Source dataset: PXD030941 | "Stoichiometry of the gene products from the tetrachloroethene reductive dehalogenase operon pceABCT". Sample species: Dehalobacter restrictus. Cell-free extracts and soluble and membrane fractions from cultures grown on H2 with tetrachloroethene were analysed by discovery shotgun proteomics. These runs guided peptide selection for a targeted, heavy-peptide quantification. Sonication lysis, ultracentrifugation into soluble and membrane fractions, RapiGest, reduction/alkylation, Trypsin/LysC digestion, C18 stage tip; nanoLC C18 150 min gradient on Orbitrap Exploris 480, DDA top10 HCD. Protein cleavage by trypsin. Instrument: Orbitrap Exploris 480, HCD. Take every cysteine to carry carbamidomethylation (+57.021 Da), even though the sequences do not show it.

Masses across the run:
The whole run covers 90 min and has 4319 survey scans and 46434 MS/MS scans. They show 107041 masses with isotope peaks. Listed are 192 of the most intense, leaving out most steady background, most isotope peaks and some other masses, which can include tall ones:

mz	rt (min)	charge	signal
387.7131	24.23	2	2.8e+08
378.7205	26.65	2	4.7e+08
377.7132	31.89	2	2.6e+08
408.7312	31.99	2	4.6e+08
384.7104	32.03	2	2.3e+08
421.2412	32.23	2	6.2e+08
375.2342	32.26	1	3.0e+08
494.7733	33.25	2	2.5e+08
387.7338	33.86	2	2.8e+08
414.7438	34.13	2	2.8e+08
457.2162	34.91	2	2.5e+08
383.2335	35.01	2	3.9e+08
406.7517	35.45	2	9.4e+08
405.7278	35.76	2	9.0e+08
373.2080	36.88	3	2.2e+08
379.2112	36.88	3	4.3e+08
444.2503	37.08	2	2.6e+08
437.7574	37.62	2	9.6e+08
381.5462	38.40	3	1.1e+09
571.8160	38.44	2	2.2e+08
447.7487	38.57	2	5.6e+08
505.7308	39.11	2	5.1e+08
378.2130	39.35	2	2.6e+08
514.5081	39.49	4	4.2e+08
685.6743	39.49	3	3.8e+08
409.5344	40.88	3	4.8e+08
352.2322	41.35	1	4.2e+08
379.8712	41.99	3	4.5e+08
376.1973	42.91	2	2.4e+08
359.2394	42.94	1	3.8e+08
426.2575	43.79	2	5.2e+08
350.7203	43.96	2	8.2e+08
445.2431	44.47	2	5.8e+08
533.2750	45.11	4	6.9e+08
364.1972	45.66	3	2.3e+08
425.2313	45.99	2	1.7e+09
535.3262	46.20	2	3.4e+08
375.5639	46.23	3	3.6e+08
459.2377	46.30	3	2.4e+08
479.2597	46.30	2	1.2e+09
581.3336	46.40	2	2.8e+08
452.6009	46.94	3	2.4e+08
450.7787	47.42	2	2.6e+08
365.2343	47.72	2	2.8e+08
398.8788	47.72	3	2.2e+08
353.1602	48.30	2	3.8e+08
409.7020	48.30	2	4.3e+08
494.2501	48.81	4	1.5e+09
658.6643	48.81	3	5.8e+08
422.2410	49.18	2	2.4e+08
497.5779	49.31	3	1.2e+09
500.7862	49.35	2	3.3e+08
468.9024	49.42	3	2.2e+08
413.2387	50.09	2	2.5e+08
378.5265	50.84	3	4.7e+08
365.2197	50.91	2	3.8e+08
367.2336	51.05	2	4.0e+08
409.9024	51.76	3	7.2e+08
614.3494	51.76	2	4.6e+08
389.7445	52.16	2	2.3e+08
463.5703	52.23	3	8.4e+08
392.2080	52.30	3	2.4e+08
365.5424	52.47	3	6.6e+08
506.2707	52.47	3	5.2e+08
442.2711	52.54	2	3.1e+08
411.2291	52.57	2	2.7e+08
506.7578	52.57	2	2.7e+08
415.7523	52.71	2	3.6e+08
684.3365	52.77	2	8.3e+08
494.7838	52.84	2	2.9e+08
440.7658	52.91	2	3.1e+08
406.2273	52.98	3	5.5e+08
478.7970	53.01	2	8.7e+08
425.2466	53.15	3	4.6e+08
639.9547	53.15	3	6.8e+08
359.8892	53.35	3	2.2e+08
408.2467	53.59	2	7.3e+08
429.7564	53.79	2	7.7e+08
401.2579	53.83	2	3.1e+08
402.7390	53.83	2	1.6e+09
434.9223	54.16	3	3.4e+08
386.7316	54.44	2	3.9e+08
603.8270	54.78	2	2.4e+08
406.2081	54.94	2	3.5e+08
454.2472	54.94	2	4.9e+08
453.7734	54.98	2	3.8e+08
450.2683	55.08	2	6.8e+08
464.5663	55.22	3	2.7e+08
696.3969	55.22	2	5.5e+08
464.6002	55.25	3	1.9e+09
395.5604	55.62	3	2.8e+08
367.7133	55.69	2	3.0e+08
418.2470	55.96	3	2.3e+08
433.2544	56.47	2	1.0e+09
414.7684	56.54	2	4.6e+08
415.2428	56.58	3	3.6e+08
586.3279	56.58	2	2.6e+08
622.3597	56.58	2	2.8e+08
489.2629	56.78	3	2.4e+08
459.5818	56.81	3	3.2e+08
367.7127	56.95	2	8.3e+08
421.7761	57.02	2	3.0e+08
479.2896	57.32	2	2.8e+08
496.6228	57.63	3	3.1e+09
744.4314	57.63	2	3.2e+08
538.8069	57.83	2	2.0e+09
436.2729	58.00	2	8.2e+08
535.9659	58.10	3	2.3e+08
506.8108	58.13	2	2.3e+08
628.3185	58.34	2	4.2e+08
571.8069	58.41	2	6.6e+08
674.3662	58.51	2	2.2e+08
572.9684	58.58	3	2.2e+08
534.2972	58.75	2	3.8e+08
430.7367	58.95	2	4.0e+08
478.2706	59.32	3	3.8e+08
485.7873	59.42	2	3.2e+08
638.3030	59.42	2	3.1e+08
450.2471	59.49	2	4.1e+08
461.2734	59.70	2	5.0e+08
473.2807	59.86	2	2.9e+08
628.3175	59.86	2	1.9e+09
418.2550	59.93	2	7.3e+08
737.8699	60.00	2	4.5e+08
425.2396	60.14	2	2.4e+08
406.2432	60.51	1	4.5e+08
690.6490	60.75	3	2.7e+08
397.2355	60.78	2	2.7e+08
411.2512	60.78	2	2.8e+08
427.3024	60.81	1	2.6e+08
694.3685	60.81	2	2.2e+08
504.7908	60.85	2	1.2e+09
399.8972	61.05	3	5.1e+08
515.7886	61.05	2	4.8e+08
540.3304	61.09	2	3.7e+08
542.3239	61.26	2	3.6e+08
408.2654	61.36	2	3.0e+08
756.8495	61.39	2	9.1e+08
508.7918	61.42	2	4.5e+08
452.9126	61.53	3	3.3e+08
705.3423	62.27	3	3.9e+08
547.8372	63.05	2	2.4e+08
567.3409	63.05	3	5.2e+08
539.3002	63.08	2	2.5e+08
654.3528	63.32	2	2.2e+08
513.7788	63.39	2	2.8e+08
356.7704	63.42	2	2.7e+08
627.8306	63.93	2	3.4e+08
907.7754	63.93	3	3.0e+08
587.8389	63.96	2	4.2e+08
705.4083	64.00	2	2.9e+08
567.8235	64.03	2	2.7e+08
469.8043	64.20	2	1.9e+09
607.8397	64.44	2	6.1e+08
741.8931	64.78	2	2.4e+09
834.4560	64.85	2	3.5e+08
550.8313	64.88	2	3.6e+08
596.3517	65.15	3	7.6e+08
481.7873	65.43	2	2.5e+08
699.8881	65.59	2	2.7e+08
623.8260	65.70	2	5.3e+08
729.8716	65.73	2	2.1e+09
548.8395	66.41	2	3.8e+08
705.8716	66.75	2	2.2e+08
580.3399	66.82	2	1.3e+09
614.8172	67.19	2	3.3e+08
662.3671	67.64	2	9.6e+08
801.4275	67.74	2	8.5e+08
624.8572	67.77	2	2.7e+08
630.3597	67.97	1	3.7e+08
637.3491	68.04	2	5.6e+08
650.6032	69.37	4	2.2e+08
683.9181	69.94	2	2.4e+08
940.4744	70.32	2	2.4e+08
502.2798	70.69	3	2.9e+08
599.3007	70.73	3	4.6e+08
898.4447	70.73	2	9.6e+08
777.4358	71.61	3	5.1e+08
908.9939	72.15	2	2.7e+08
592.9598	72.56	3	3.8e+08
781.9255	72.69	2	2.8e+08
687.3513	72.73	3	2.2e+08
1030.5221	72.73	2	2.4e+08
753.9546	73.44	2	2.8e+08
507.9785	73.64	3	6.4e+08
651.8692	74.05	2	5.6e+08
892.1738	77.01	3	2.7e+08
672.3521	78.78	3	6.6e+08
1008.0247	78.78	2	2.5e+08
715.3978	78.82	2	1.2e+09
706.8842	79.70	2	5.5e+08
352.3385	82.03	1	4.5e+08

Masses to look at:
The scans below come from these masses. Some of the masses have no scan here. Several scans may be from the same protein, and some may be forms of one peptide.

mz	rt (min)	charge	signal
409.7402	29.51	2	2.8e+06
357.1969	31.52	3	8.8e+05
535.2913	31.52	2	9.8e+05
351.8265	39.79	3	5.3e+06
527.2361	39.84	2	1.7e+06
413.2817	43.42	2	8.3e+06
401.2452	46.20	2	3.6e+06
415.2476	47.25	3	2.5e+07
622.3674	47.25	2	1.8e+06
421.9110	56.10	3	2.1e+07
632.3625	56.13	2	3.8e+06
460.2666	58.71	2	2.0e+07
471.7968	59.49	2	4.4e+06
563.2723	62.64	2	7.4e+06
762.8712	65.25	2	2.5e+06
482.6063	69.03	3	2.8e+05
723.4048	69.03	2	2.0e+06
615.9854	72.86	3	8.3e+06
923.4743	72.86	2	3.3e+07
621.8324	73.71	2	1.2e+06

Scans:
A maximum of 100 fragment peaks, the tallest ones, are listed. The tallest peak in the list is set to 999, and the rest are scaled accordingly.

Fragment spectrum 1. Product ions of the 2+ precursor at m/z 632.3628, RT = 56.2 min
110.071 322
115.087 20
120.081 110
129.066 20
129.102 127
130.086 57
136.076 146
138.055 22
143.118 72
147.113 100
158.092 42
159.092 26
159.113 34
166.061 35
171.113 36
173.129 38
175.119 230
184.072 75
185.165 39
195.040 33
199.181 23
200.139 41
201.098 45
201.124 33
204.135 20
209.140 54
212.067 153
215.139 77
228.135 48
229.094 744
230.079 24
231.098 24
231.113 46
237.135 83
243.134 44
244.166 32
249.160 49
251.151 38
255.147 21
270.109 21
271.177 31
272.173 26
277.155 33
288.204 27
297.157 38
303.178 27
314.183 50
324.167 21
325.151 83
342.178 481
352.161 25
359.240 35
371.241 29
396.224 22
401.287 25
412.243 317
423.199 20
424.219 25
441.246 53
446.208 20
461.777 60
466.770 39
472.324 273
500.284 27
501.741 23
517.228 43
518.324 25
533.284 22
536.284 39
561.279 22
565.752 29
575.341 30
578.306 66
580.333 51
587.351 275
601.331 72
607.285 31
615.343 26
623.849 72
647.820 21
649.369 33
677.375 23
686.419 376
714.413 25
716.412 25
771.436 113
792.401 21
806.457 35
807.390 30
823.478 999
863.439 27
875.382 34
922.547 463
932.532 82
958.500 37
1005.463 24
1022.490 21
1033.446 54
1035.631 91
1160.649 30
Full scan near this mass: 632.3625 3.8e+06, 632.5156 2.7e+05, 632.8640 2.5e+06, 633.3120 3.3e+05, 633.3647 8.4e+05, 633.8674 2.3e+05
ID: NNLVHVDALIR - firm, 99%
Peaks accounted for: y1 at 175.119, y2 at 288.204, y3 at 401.287, y4 at 472.324, y5 at 587.351, y6 at 686.419, y7 at 823.478, y7++ at 412.243, y8 at 922.547, y8++ at 461.777, y9 at 1035.631, y9++ at 518.324, y10++ at 575.341, b2 at 229.094, b3 at 342.178, b4 at 441.246, b5 at 578.306, b6 at 677.375, b7 at 792.401, b8 at 863.439, y1-NH3 at 158.092, y2-NH3 at 271.177, y7-NH3 at 806.457, b2-NH3 at 212.067, b3-H2O at 324.167, b3-NH3 at 325.151, b4-NH3 at 424.219, b5-NH3 at 561.279, a2 at 201.098, a3 at 314.183, parent-NH3++ at 623.849, internal NL-CO at 200.139, internal VH-CO at 209.140, internal NL at 228.135, internal VH at 237.135, internal HVD at 352.161, internal HVDA at 423.199, immonium H at 110.071

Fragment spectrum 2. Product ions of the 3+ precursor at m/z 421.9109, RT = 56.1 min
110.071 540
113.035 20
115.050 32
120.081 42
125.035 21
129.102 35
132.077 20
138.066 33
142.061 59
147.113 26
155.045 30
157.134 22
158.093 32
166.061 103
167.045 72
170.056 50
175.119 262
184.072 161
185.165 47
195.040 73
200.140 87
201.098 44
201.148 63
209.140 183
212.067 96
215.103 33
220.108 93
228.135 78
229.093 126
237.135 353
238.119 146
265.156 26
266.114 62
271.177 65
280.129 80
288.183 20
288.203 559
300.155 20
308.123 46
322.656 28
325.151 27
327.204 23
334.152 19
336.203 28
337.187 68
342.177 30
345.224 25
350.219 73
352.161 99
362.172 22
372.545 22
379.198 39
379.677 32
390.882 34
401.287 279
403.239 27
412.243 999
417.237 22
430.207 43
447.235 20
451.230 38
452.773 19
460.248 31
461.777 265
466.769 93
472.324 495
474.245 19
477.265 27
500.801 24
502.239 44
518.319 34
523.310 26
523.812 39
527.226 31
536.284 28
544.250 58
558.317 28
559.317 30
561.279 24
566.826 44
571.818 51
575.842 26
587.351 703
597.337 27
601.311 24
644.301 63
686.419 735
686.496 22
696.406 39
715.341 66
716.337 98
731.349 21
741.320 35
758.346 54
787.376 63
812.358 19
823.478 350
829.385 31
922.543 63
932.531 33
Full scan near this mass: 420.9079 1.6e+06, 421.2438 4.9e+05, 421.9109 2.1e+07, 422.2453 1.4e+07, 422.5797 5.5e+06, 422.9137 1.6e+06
The same neutral mass as scan 1, in a different charge state and at about the same time. Shared peaks include scan 1's y4, y5, y6, y7, y7++, y8, y8++ and y9++.
ID: NNLVHVDALIR - firm, 99%
Peaks accounted for: y1 at 175.119, y2 at 288.203, y3 at 401.287, y3++ at 201.148, y4 at 472.324, y5 at 587.351, y6 at 686.419, y7 at 823.478, y7++ at 412.243, y8 at 922.543, y8++ at 461.777, y9++ at 518.319, b2 at 229.093, b3 at 342.177, y1-NH3 at 158.093, y2-NH3 at 271.177, y7-H2O++ at 403.239, y8-H2O++ at 452.773, y10-NH3++ at 566.826, b2-NH3 at 212.067, b3-NH3 at 325.151, b5-NH3 at 561.279, a2 at 201.098, internal NL-CO at 200.140, internal VH-CO at 209.140, internal VD at 215.103, internal NL at 228.135, internal VH at 237.135, internal DAL at 300.155, internal NLV at 327.204, internal VHV at 336.203, internal LVH at 350.219, internal HVD at 352.161, internal VHVD at 451.230, immonium H at 110.071

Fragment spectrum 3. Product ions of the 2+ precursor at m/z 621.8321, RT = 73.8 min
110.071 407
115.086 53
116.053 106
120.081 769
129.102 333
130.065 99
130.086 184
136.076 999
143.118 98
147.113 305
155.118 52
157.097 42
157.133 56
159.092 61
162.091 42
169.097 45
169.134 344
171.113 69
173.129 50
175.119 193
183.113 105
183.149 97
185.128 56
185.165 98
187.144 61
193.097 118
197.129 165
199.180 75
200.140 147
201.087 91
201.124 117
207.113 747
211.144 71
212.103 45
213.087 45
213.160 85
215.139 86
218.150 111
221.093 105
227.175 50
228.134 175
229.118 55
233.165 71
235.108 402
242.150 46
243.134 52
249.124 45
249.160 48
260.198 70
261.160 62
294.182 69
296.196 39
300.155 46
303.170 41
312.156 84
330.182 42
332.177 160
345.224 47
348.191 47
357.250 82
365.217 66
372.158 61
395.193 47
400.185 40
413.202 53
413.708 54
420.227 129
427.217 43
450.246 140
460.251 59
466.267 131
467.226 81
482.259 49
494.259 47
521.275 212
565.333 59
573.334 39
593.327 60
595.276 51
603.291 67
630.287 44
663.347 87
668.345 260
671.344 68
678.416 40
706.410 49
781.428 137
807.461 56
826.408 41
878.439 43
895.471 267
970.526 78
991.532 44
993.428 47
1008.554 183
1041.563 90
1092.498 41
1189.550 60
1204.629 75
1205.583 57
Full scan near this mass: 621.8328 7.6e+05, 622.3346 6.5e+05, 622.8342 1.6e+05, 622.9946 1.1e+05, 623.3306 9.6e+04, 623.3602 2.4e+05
ID: SFLNLFTCLK - firm, 99%
Peaks accounted for: y1 at 147.113, y2 at 260.198, y3 at 420.227, y4 at 521.275, y5 at 668.345, y6 at 781.428, y7 at 895.471, y8 at 1008.554, b2 at 235.108, b3 at 348.191, y1-H2O at 129.102, y1-NH3 at 130.086, y7-NH3 at 878.439, y8-NH3 at 991.532, b3-H2O at 330.182, a2 at 207.113, immonium F at 120.081

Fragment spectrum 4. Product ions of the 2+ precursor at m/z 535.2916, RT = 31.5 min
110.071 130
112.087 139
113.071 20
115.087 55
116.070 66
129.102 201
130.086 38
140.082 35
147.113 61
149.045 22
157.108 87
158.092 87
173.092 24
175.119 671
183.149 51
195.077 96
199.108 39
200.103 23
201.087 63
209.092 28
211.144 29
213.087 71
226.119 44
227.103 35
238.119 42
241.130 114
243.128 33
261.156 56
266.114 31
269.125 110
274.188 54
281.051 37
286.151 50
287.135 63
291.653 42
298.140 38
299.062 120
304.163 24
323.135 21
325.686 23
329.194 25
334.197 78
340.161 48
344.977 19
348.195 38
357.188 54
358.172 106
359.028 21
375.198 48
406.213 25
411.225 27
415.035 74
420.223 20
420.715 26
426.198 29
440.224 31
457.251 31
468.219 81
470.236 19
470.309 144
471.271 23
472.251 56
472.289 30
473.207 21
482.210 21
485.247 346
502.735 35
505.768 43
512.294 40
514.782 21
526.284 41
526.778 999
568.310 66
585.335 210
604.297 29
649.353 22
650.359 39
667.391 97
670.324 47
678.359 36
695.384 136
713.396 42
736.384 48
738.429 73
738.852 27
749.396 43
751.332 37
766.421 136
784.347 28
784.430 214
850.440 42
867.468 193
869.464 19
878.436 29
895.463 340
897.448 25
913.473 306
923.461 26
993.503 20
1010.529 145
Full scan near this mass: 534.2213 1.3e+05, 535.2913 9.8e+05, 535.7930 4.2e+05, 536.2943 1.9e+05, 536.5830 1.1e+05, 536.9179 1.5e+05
ID: REAQPIAER - firm, 99%
Peaks accounted for: y1 at 175.119, y2 at 304.163, y3 at 375.198, y5 at 585.335, y6 at 713.396, y7 at 784.430, y8 at 913.473, b2 at 286.151, b3 at 357.188, b4 at 485.247, b4++ at 243.128, b5++ at 291.653, b6 at 695.384, b6++ at 348.195, b7 at 766.421, b8 at 895.463, y1-H2O at 157.108, y1-NH3 at 158.092, y2-NH3 at 287.135, y3-NH3 at 358.172, y5-NH3 at 568.310, b2-NH3 at 269.125, b3-NH3 at 340.161, b4-NH3 at 468.219, b6-NH3 at 678.359, b7-NH3 at 749.396, b8-NH3 at 878.436, a3 at 329.194, a4 at 457.251, a6 at 667.391, a7 at 738.429, a8 at 867.468, parent-H2O++ at 526.284, parent-NH3++ at 526.778, internal EA-CO at 173.092, internal PI-CO at 183.149, internal AQ at 200.103, internal EA at 201.087, internal PI at 211.144, internal QP at 226.119, internal PIAE at 411.225, internal EAQP at 426.198, immonium R-NH3 at 112.087

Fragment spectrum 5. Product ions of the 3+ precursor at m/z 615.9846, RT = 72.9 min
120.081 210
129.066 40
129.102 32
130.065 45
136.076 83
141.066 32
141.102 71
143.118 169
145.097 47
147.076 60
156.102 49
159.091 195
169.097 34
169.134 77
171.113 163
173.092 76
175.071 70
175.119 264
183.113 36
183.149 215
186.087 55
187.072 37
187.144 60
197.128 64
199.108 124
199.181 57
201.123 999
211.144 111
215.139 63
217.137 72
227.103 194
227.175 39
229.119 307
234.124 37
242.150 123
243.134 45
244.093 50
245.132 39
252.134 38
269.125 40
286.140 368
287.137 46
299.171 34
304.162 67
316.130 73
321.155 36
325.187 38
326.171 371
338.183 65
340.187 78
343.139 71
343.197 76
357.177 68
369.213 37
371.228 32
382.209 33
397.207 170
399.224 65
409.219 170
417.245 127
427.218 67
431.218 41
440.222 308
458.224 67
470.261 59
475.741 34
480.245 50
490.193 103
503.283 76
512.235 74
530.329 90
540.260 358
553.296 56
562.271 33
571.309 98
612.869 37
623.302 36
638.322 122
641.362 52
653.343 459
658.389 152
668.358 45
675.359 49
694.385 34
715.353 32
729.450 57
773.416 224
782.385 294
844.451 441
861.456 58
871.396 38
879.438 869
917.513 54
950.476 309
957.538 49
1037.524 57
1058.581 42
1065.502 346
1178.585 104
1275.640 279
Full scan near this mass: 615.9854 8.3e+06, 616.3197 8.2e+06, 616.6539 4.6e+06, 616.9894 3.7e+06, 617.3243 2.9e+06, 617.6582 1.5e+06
ID: SSWEIGQTLADQLLER - firm, 99%
Peaks accounted for: y1 at 175.119, y2 at 304.162, y3 at 417.245, y4 at 530.329, y5 at 658.389, y6 at 773.416, y7 at 844.451, y8 at 957.538, y9 at 1058.581, b2 at 175.071, b4 at 490.193, y2-NH3 at 287.137, y5-NH3 at 641.362, b3-H2O at 343.139, b8-H2O at 871.396, a2 at 147.076, immonium W at 159.091

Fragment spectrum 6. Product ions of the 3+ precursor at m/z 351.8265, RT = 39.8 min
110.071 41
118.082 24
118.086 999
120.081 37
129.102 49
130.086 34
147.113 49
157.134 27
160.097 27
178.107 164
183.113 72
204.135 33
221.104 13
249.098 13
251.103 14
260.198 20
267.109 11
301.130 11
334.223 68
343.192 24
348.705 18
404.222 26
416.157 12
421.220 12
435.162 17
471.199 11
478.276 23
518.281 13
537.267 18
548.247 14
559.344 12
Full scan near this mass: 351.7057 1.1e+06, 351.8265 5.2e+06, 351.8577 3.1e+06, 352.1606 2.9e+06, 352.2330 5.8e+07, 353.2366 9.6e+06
ID: TDYHFADGK - good, 90%
Peaks accounted for: y1 at 147.113, y2 at 204.135, y5 at 537.267, y1-H2O at 129.102, y1-NH3 at 130.086, immonium H at 110.071, immonium F at 120.081

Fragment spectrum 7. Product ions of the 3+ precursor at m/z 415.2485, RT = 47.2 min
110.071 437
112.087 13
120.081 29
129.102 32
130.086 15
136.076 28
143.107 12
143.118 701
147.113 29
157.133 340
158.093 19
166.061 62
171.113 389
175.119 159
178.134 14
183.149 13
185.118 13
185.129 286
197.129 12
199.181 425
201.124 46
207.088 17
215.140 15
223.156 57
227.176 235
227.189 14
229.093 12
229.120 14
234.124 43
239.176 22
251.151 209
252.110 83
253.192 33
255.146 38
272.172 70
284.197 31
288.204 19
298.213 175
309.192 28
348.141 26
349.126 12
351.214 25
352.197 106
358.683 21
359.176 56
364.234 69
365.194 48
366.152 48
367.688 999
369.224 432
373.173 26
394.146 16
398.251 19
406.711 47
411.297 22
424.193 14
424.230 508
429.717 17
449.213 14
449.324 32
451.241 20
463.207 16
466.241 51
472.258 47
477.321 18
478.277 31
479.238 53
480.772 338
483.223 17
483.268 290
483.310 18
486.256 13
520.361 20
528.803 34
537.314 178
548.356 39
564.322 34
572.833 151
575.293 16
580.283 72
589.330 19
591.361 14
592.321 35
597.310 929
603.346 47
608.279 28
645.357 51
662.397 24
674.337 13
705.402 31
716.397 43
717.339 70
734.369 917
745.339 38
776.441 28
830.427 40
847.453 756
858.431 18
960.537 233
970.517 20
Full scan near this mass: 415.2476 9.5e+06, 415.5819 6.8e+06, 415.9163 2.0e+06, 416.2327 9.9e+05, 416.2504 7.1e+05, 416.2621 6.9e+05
ID: VAIILHNNPPR - firm, 99%
Peaks accounted for: y1 at 175.119, y2 at 272.172, y3 at 369.224, y3++ at 185.118, y4 at 483.268, y5 at 597.310, y6 at 734.369, y6++ at 367.688, y7 at 847.453, y7++ at 424.230, y8 at 960.537, y8++ at 480.772, y9++ at 537.314, y10++ at 572.833, b2 at 171.113, b3 at 284.197, y1-NH3 at 158.093, y2-NH3 at 255.146, y3-H2O at 351.214, y3-NH3 at 352.197, y4-NH3 at 466.241, y5-NH3 at 580.283, y6-NH3 at 717.339, y6-NH3++ at 359.176, y7-NH3 at 830.427, y8-NH3++ at 472.258, y9-NH3++ at 528.803, y10-NH3++ at 564.322, a2 at 143.118, internal AI-CO at 157.133, internal AI at 185.129, internal II-CO at 199.181, internal LH-CO at 223.156, internal II at 227.176, internal NN at 229.093, internal LH at 251.151, internal HN at 252.110, internal AII at 298.213, internal ILH at 364.234, internal LHN at 365.194, internal HNN at 366.152, internal AIIL at 411.297, internal HNNP at 463.207, internal IILH at 477.321, internal ILHN at 478.277, internal LHNN at 479.238, immonium H at 110.071, immonium R-NH3 at 112.087

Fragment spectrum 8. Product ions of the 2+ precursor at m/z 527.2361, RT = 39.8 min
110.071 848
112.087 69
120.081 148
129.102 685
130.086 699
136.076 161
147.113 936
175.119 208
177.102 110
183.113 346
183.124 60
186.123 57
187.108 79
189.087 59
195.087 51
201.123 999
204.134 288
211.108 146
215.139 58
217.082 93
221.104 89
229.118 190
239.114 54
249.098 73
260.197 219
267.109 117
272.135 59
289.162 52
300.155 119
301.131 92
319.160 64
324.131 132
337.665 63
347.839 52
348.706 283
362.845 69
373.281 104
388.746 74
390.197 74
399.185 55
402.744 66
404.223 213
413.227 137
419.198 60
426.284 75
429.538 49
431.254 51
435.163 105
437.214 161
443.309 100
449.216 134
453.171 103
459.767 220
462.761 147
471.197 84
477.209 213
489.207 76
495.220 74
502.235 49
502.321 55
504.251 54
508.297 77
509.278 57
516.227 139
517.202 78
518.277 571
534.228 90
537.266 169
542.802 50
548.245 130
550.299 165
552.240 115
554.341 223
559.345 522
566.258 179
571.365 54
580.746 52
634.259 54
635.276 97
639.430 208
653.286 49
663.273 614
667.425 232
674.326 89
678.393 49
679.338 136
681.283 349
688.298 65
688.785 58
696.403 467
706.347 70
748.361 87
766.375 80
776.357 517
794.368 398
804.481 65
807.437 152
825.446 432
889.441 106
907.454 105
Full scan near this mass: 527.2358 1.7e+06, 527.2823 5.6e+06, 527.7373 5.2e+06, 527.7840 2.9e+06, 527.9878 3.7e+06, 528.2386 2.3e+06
Same neutral mass as scan 6, in a different charge state and at about the same time. The peaks in common include that scan's y1, y2 and y5.
ID: TDYHFADGK - firm, 99%
Peaks accounted for: y1 at 147.113, y2 at 204.134, y3 at 319.160, y4 at 390.197, y5 at 537.266, y6 at 674.326, y6++ at 337.665, y7++ at 419.198, b2 at 217.082, b4 at 517.202, y1-H2O at 129.102, y1-NH3 at 130.086, y2-H2O at 186.123, y2-NH3 at 187.108, a2 at 189.087, a4 at 489.207, internal HFAD at 471.197, immonium H at 110.071, immonium F at 120.081, immonium Y at 136.076
Further peaks fit a co-eluting peptide: EVEHGELLK (2+, m/z 527.28): b2 at 229.118, y2 at 260.197, y3 at 373.281, b4 at 495.220, y4 at 502.321, b5 at 552.240, y5 at 559.345, b6 at 681.283, y6 at 696.403, b7 at 794.368, y7 at 825.446, b8 at 907.454

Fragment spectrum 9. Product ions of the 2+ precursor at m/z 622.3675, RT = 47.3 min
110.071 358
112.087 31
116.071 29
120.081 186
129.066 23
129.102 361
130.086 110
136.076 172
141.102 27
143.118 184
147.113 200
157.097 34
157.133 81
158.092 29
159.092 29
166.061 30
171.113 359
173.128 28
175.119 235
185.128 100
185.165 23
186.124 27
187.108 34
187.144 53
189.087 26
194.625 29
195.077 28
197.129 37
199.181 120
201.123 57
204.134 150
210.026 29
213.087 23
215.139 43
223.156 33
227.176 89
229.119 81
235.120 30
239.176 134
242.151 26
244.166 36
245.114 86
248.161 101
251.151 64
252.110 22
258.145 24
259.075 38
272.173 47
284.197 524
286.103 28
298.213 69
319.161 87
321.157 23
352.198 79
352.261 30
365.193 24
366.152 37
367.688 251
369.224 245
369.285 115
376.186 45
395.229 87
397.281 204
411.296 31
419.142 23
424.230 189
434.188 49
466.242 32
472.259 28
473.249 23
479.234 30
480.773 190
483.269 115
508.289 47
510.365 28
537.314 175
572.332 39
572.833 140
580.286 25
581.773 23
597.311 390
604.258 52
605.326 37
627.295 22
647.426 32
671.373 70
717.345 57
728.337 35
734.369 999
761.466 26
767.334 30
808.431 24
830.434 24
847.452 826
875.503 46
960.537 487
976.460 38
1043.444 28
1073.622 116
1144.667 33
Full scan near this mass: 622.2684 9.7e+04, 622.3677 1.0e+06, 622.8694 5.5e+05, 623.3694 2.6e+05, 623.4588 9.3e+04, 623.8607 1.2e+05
Same neutral mass as scan 7, in a different charge state and at about the same time. Recurring here: scan 7's y6, y6++, y7, y7++, y8, y8++, y9++ and y10++.
ID: VAIILHNNPPR - firm, 99%
Peaks accounted for: y1 at 175.119, y2 at 272.173, y3 at 369.224, y4 at 483.269, y5 at 597.311, y6 at 734.369, y6++ at 367.688, y7 at 847.452, y7++ at 424.230, y8 at 960.537, y8++ at 480.773, y9 at 1073.622, y9++ at 537.314, y10 at 1144.667, y10++ at 572.833, b2 at 171.113, b3 at 284.197, b4 at 397.281, b5 at 510.365, b6 at 647.426, b7 at 761.466, b8 at 875.503, y1-NH3 at 158.092, y3-NH3 at 352.198, y4-NH3 at 466.242, y5-NH3 at 580.286, y6-NH3 at 717.345, y7-NH3 at 830.434, y8-NH3++ at 472.259, a2 at 143.118, a4 at 369.285, internal AI-CO at 157.133, internal AI at 185.128, internal II-CO at 199.181, internal LH-CO at 223.156, internal II at 227.176, internal LH at 251.151, internal HN at 252.110, internal AII at 298.213, internal LHN at 365.193, internal HNN at 366.152, internal AIIL at 411.296, internal LHNN at 479.234, immonium H at 110.071, immonium R-NH3 at 112.087

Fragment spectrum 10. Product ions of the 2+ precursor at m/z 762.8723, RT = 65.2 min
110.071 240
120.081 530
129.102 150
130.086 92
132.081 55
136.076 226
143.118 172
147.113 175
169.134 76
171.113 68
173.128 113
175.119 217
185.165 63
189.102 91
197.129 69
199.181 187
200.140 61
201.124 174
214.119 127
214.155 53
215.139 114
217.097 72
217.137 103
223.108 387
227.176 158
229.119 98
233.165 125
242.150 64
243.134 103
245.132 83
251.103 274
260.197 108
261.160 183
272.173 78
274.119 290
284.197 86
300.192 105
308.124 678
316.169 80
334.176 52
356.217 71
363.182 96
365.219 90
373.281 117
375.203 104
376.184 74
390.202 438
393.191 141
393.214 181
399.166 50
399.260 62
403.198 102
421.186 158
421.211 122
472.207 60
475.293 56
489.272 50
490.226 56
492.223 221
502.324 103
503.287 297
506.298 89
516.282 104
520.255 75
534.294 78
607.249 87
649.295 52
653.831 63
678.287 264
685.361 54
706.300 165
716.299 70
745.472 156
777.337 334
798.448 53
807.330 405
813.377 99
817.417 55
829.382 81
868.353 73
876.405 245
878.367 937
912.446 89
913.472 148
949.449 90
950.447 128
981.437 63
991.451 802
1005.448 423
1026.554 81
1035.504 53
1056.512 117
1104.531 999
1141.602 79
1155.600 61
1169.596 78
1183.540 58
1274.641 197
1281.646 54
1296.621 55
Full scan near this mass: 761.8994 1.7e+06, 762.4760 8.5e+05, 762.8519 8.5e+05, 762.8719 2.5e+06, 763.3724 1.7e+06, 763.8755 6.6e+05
ID: SYGILLAEADEMGR - firm, 99%
Peaks accounted for: y1 at 175.119, y3 at 363.182, y4 at 492.223, y5 at 607.249, y6 at 678.287, y7 at 807.330, y8 at 878.367, y9 at 991.451, y10 at 1104.531, y12 at 1274.641, b2 at 251.103, b3 at 308.124, b4 at 421.211, b5 at 534.294, b4-H2O at 403.198, b5-H2O at 516.282, a2 at 223.108, a4 at 393.214, a5 at 506.298, internal GIL at 284.197, internal YGI at 334.176, immonium Y at 136.076

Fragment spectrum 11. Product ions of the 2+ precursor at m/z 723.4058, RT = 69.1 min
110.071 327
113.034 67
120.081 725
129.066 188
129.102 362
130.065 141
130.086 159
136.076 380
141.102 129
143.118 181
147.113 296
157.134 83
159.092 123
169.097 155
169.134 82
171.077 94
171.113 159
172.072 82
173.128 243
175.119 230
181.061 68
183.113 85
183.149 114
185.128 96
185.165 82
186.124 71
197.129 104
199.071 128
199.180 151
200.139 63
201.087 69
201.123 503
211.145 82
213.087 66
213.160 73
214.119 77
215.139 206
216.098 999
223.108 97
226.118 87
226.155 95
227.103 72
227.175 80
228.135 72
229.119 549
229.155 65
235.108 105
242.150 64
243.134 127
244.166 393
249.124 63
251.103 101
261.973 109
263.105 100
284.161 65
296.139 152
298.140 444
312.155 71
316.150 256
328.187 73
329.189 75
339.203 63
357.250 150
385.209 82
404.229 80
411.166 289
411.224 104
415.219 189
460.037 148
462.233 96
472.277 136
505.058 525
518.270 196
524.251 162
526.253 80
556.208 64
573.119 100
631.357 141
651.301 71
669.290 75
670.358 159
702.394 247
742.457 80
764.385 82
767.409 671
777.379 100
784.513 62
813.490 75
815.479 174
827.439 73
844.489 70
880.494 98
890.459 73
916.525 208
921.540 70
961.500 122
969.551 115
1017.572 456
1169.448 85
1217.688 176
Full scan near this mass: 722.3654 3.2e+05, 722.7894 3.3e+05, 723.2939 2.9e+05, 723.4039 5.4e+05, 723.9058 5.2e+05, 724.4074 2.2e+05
ID: VESITTLAINWAK - firm, 99%
Peaks accounted for: y1 at 147.113, y3 at 404.229, y4 at 518.270, y5 at 631.357, y6 at 702.394, y7 at 815.479, y8 at 916.525, y9 at 1017.572, y11 at 1217.688, b2 at 229.119, b3 at 316.150, y1-H2O at 129.102, y1-NH3 at 130.086, y2-H2O at 200.139, b3-H2O at 298.140, b4-H2O at 411.224, a2 at 201.123, immonium W at 159.092

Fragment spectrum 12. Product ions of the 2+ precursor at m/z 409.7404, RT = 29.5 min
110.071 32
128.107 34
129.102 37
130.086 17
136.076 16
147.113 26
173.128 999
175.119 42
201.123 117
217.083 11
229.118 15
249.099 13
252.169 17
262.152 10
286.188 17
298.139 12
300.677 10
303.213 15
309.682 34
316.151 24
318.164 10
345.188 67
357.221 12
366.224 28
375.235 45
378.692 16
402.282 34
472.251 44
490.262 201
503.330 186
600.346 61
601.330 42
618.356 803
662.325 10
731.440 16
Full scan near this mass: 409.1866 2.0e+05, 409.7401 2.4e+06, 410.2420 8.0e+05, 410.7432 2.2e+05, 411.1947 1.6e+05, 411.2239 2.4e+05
ID: SIDTVRK - firm, 99%
Peaks accounted for: y1 at 147.113, y2 at 303.213, y3 at 402.282, y4 at 503.330, y4++ at 252.169, y5 at 618.356, y5++ at 309.682, y6 at 731.440, y6++ at 366.224, b2 at 201.123, b3 at 316.151, y1-H2O at 129.102, y1-NH3 at 130.086, y2-NH3 at 286.188, y5-H2O at 600.346, y5-NH3 at 601.330, y5-H2O++ at 300.677, y6-H2O++ at 357.221, b3-H2O at 298.139, a2 at 173.128, internal DT at 217.083, internal ID at 229.118, internal DTVR at 472.251

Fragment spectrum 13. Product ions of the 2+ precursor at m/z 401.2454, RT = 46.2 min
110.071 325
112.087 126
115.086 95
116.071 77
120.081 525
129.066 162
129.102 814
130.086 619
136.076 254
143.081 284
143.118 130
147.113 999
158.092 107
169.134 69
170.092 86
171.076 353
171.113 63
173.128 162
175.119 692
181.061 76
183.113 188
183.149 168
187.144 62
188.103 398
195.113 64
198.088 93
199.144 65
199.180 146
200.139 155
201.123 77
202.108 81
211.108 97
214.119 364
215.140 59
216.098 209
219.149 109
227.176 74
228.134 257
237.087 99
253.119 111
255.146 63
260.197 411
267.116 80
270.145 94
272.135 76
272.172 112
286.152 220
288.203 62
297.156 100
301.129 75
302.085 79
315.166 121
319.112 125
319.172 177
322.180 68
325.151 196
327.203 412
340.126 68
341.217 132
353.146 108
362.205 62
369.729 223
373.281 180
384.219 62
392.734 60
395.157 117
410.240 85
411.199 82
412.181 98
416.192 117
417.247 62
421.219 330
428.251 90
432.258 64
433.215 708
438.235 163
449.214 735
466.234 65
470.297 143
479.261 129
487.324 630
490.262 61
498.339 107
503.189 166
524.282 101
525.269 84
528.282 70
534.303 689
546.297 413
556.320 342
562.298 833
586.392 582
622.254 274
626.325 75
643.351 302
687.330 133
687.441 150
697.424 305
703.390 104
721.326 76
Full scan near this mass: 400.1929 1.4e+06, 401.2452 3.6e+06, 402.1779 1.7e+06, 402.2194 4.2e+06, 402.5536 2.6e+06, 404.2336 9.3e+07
ID: NTVNLIK - good, 95%
Peaks accounted for: y1 at 147.113, y2 at 260.197, y3 at 373.281, y4 at 487.324, y5 at 586.392, y6 at 687.441, b2 at 216.098, b3 at 315.166, y1-H2O at 129.102, y1-NH3 at 130.086, y4-NH3 at 470.297, b2-H2O at 198.088, b3-H2O at 297.156, b4-H2O at 411.199, b4-NH3 at 412.181, b5-H2O at 524.282, b5-NH3 at 525.269, a2 at 188.103, parent-NH3++ at 392.734, internal VNL at 327.203, internal NLI at 341.217, internal TVNL at 428.251
Further peaks fit a co-eluting peptide: REYIPLSGRN (3+, m/z 402.22): b2 at 286.152, y4 at 433.215, b3 at 449.214, y5 at 546.297, b4 at 562.298, y6 at 643.351

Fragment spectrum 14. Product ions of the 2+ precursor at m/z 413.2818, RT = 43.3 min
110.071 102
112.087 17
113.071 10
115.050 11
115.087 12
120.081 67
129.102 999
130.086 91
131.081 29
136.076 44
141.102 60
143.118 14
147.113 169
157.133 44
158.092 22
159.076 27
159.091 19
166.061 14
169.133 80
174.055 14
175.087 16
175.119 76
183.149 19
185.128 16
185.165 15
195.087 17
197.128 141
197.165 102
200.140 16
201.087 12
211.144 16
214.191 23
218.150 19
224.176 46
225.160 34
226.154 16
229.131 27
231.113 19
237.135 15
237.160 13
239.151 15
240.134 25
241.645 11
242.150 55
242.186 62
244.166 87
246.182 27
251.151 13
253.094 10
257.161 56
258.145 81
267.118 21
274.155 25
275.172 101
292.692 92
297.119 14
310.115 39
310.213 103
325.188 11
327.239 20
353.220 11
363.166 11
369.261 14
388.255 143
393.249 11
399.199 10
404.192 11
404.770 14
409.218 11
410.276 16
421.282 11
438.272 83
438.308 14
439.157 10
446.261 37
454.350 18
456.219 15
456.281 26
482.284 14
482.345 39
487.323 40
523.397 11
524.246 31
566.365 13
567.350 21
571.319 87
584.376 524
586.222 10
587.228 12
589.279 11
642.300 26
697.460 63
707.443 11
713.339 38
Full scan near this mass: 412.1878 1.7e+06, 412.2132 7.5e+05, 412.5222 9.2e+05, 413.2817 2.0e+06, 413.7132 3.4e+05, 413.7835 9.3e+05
ID: KLPVIQK - firm, 99%
Peaks accounted for: y1 at 147.113, y2 at 275.172, y3 at 388.255, y4 at 487.323, y4++ at 244.166, y5 at 584.376, y5++ at 292.692, y6 at 697.460, b2 at 242.186, b4 at 438.308, y1-H2O at 129.102, y1-NH3 at 130.086, y2-H2O at 257.161, y2-NH3 at 258.145, y5-NH3 at 567.350, b2-H2O at 224.176, b2-NH3 at 225.160, b4-NH3 at 421.282, b4-NH3++ at 211.144, a2 at 214.191, parent-NH3++ at 404.770, internal LPV at 310.213, internal PVIQ at 438.272

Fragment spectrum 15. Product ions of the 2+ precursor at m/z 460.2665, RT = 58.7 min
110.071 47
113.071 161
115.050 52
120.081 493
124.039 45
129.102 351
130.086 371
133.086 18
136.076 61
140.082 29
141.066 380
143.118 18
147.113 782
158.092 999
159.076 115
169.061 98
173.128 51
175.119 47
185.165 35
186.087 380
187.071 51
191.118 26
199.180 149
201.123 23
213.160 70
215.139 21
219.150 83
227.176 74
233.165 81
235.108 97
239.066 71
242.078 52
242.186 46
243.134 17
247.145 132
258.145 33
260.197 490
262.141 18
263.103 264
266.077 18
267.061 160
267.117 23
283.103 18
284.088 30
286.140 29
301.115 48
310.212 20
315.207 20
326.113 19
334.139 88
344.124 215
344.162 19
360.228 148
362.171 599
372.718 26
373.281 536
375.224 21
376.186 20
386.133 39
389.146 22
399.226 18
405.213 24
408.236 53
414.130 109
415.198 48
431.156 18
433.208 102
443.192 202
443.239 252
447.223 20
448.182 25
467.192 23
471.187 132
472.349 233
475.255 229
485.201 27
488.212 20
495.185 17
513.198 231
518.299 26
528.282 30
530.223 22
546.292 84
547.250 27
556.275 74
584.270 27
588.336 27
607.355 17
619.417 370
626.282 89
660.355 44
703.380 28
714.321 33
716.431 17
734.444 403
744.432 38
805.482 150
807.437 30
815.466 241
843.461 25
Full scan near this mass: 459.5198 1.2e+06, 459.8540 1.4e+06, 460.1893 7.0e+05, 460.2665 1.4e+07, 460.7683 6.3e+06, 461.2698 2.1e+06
ID: NADFVLIK - firm, 99%
Peaks accounted for: y1 at 147.113, y2 at 260.197, y3 at 373.281, y4 at 472.349, y5 at 619.417, y5++ at 310.212, y6 at 734.444, y7 at 805.482, b2 at 186.087, b3 at 301.115, b4 at 448.182, b5 at 547.250, y1-H2O at 129.102, y1-NH3 at 130.086, y2-H2O at 242.186, y6-H2O at 716.431, b2-NH3 at 169.061, b3-H2O at 283.103, b3-NH3 at 284.088, b4-NH3 at 431.156, b5-NH3 at 530.223, a2 at 158.092, internal AD-CO at 159.076, internal VL-CO at 185.165, internal AD at 187.071, internal LI-CO at 199.180, internal VL at 213.160, internal FV-CO at 219.150, internal LI at 227.176, internal DF-CO at 235.108, internal FV at 247.145, internal DF at 263.103, internal ADF at 334.139, internal FVL at 360.228, internal DFV at 362.171, internal ADFV at 433.208, internal DFVL at 475.255, immonium F at 120.081

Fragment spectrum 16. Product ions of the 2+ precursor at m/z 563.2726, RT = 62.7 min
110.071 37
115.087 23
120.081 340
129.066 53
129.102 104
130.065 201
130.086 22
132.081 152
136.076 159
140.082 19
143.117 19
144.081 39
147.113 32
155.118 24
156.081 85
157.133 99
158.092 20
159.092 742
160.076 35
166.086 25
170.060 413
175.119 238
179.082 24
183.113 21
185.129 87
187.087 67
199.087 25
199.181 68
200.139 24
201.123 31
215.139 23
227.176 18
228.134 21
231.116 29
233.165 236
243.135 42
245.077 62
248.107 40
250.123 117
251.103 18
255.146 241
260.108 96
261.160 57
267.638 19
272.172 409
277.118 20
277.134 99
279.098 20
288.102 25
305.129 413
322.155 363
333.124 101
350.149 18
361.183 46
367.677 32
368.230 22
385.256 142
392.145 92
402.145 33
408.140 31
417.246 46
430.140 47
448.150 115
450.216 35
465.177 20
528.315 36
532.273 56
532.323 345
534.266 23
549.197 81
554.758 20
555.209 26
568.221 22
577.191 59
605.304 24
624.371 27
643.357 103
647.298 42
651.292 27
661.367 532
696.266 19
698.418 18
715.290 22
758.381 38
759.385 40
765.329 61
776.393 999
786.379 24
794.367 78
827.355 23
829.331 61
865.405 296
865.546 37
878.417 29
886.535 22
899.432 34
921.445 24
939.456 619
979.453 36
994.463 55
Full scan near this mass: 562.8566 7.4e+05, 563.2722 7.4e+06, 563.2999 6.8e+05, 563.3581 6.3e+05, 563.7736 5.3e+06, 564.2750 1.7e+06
ID: WYDEFIPR - firm, 99%
Peaks accounted for: y1 at 175.119, y2 at 272.172, y3 at 385.256, y4 at 532.323, y5 at 661.367, y6 at 776.393, y7 at 939.456, b2 at 350.149, b3 at 465.177, y1-NH3 at 158.092, y2-NH3 at 255.146, y3-NH3 at 368.230, y5-H2O at 643.357, y6-H2O at 758.381, y7-H2O at 921.445, a2 at 322.155, parent-NH3++ at 554.758, internal FI-CO at 233.165, internal DE at 245.077, internal YD-CO at 251.103, internal FI at 261.160, internal EF at 277.118, internal YD at 279.098, internal DEF at 392.145, internal YDE at 408.140, internal YDEF at 555.209, immonium F at 120.081, immonium Y at 136.076, immonium W at 159.092

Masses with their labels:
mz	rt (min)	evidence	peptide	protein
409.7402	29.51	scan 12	SIDTVRK	cobN
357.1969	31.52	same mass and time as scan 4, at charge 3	REAQPIAER	cobN
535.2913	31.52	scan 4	REAQPIAER	cobN
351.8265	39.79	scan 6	TDYHFADGK	cobN
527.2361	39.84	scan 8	TDYHFADGK	cobN
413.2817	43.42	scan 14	KLPVIQK	cobN
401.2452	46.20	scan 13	NTVNLIK	cobN
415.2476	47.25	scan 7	VAIILHNNPPR	cobN
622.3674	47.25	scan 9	VAIILHNNPPR	cobN
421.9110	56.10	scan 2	NNLVHVDALIR	cobN
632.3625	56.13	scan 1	NNLVHVDALIR	cobN
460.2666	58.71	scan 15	NADFVLIK	cobN
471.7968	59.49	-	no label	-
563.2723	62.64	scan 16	WYDEFIPR	cobN
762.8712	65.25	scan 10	SYGILLAEADEMGR	cobN
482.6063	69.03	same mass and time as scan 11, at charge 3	VESITTLAINWAK	cobN
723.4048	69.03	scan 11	VESITTLAINWAK	cobN
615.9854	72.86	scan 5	SSWEIGQTLADQLLER	cobN
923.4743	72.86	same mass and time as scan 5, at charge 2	SSWEIGQTLADQLLER	cobN
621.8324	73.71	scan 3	SFLNLFTCLK	cobN

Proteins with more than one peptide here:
- Scans 1, 2, 3, 4, 5, 6, 7, 8, 9, 10, 11, 12, 13, 14, 15 and 16: 13 peptides of Cobaltochelatase subunit CobN (cobN, A0A857DGR8). These scans cover residues 58-65, 75-84, 127-133, 194-204, 340-361, 372-382, 412-420, 446-452, 458-465, 637-643, 750-763 and 877-892 of its 1262 residues.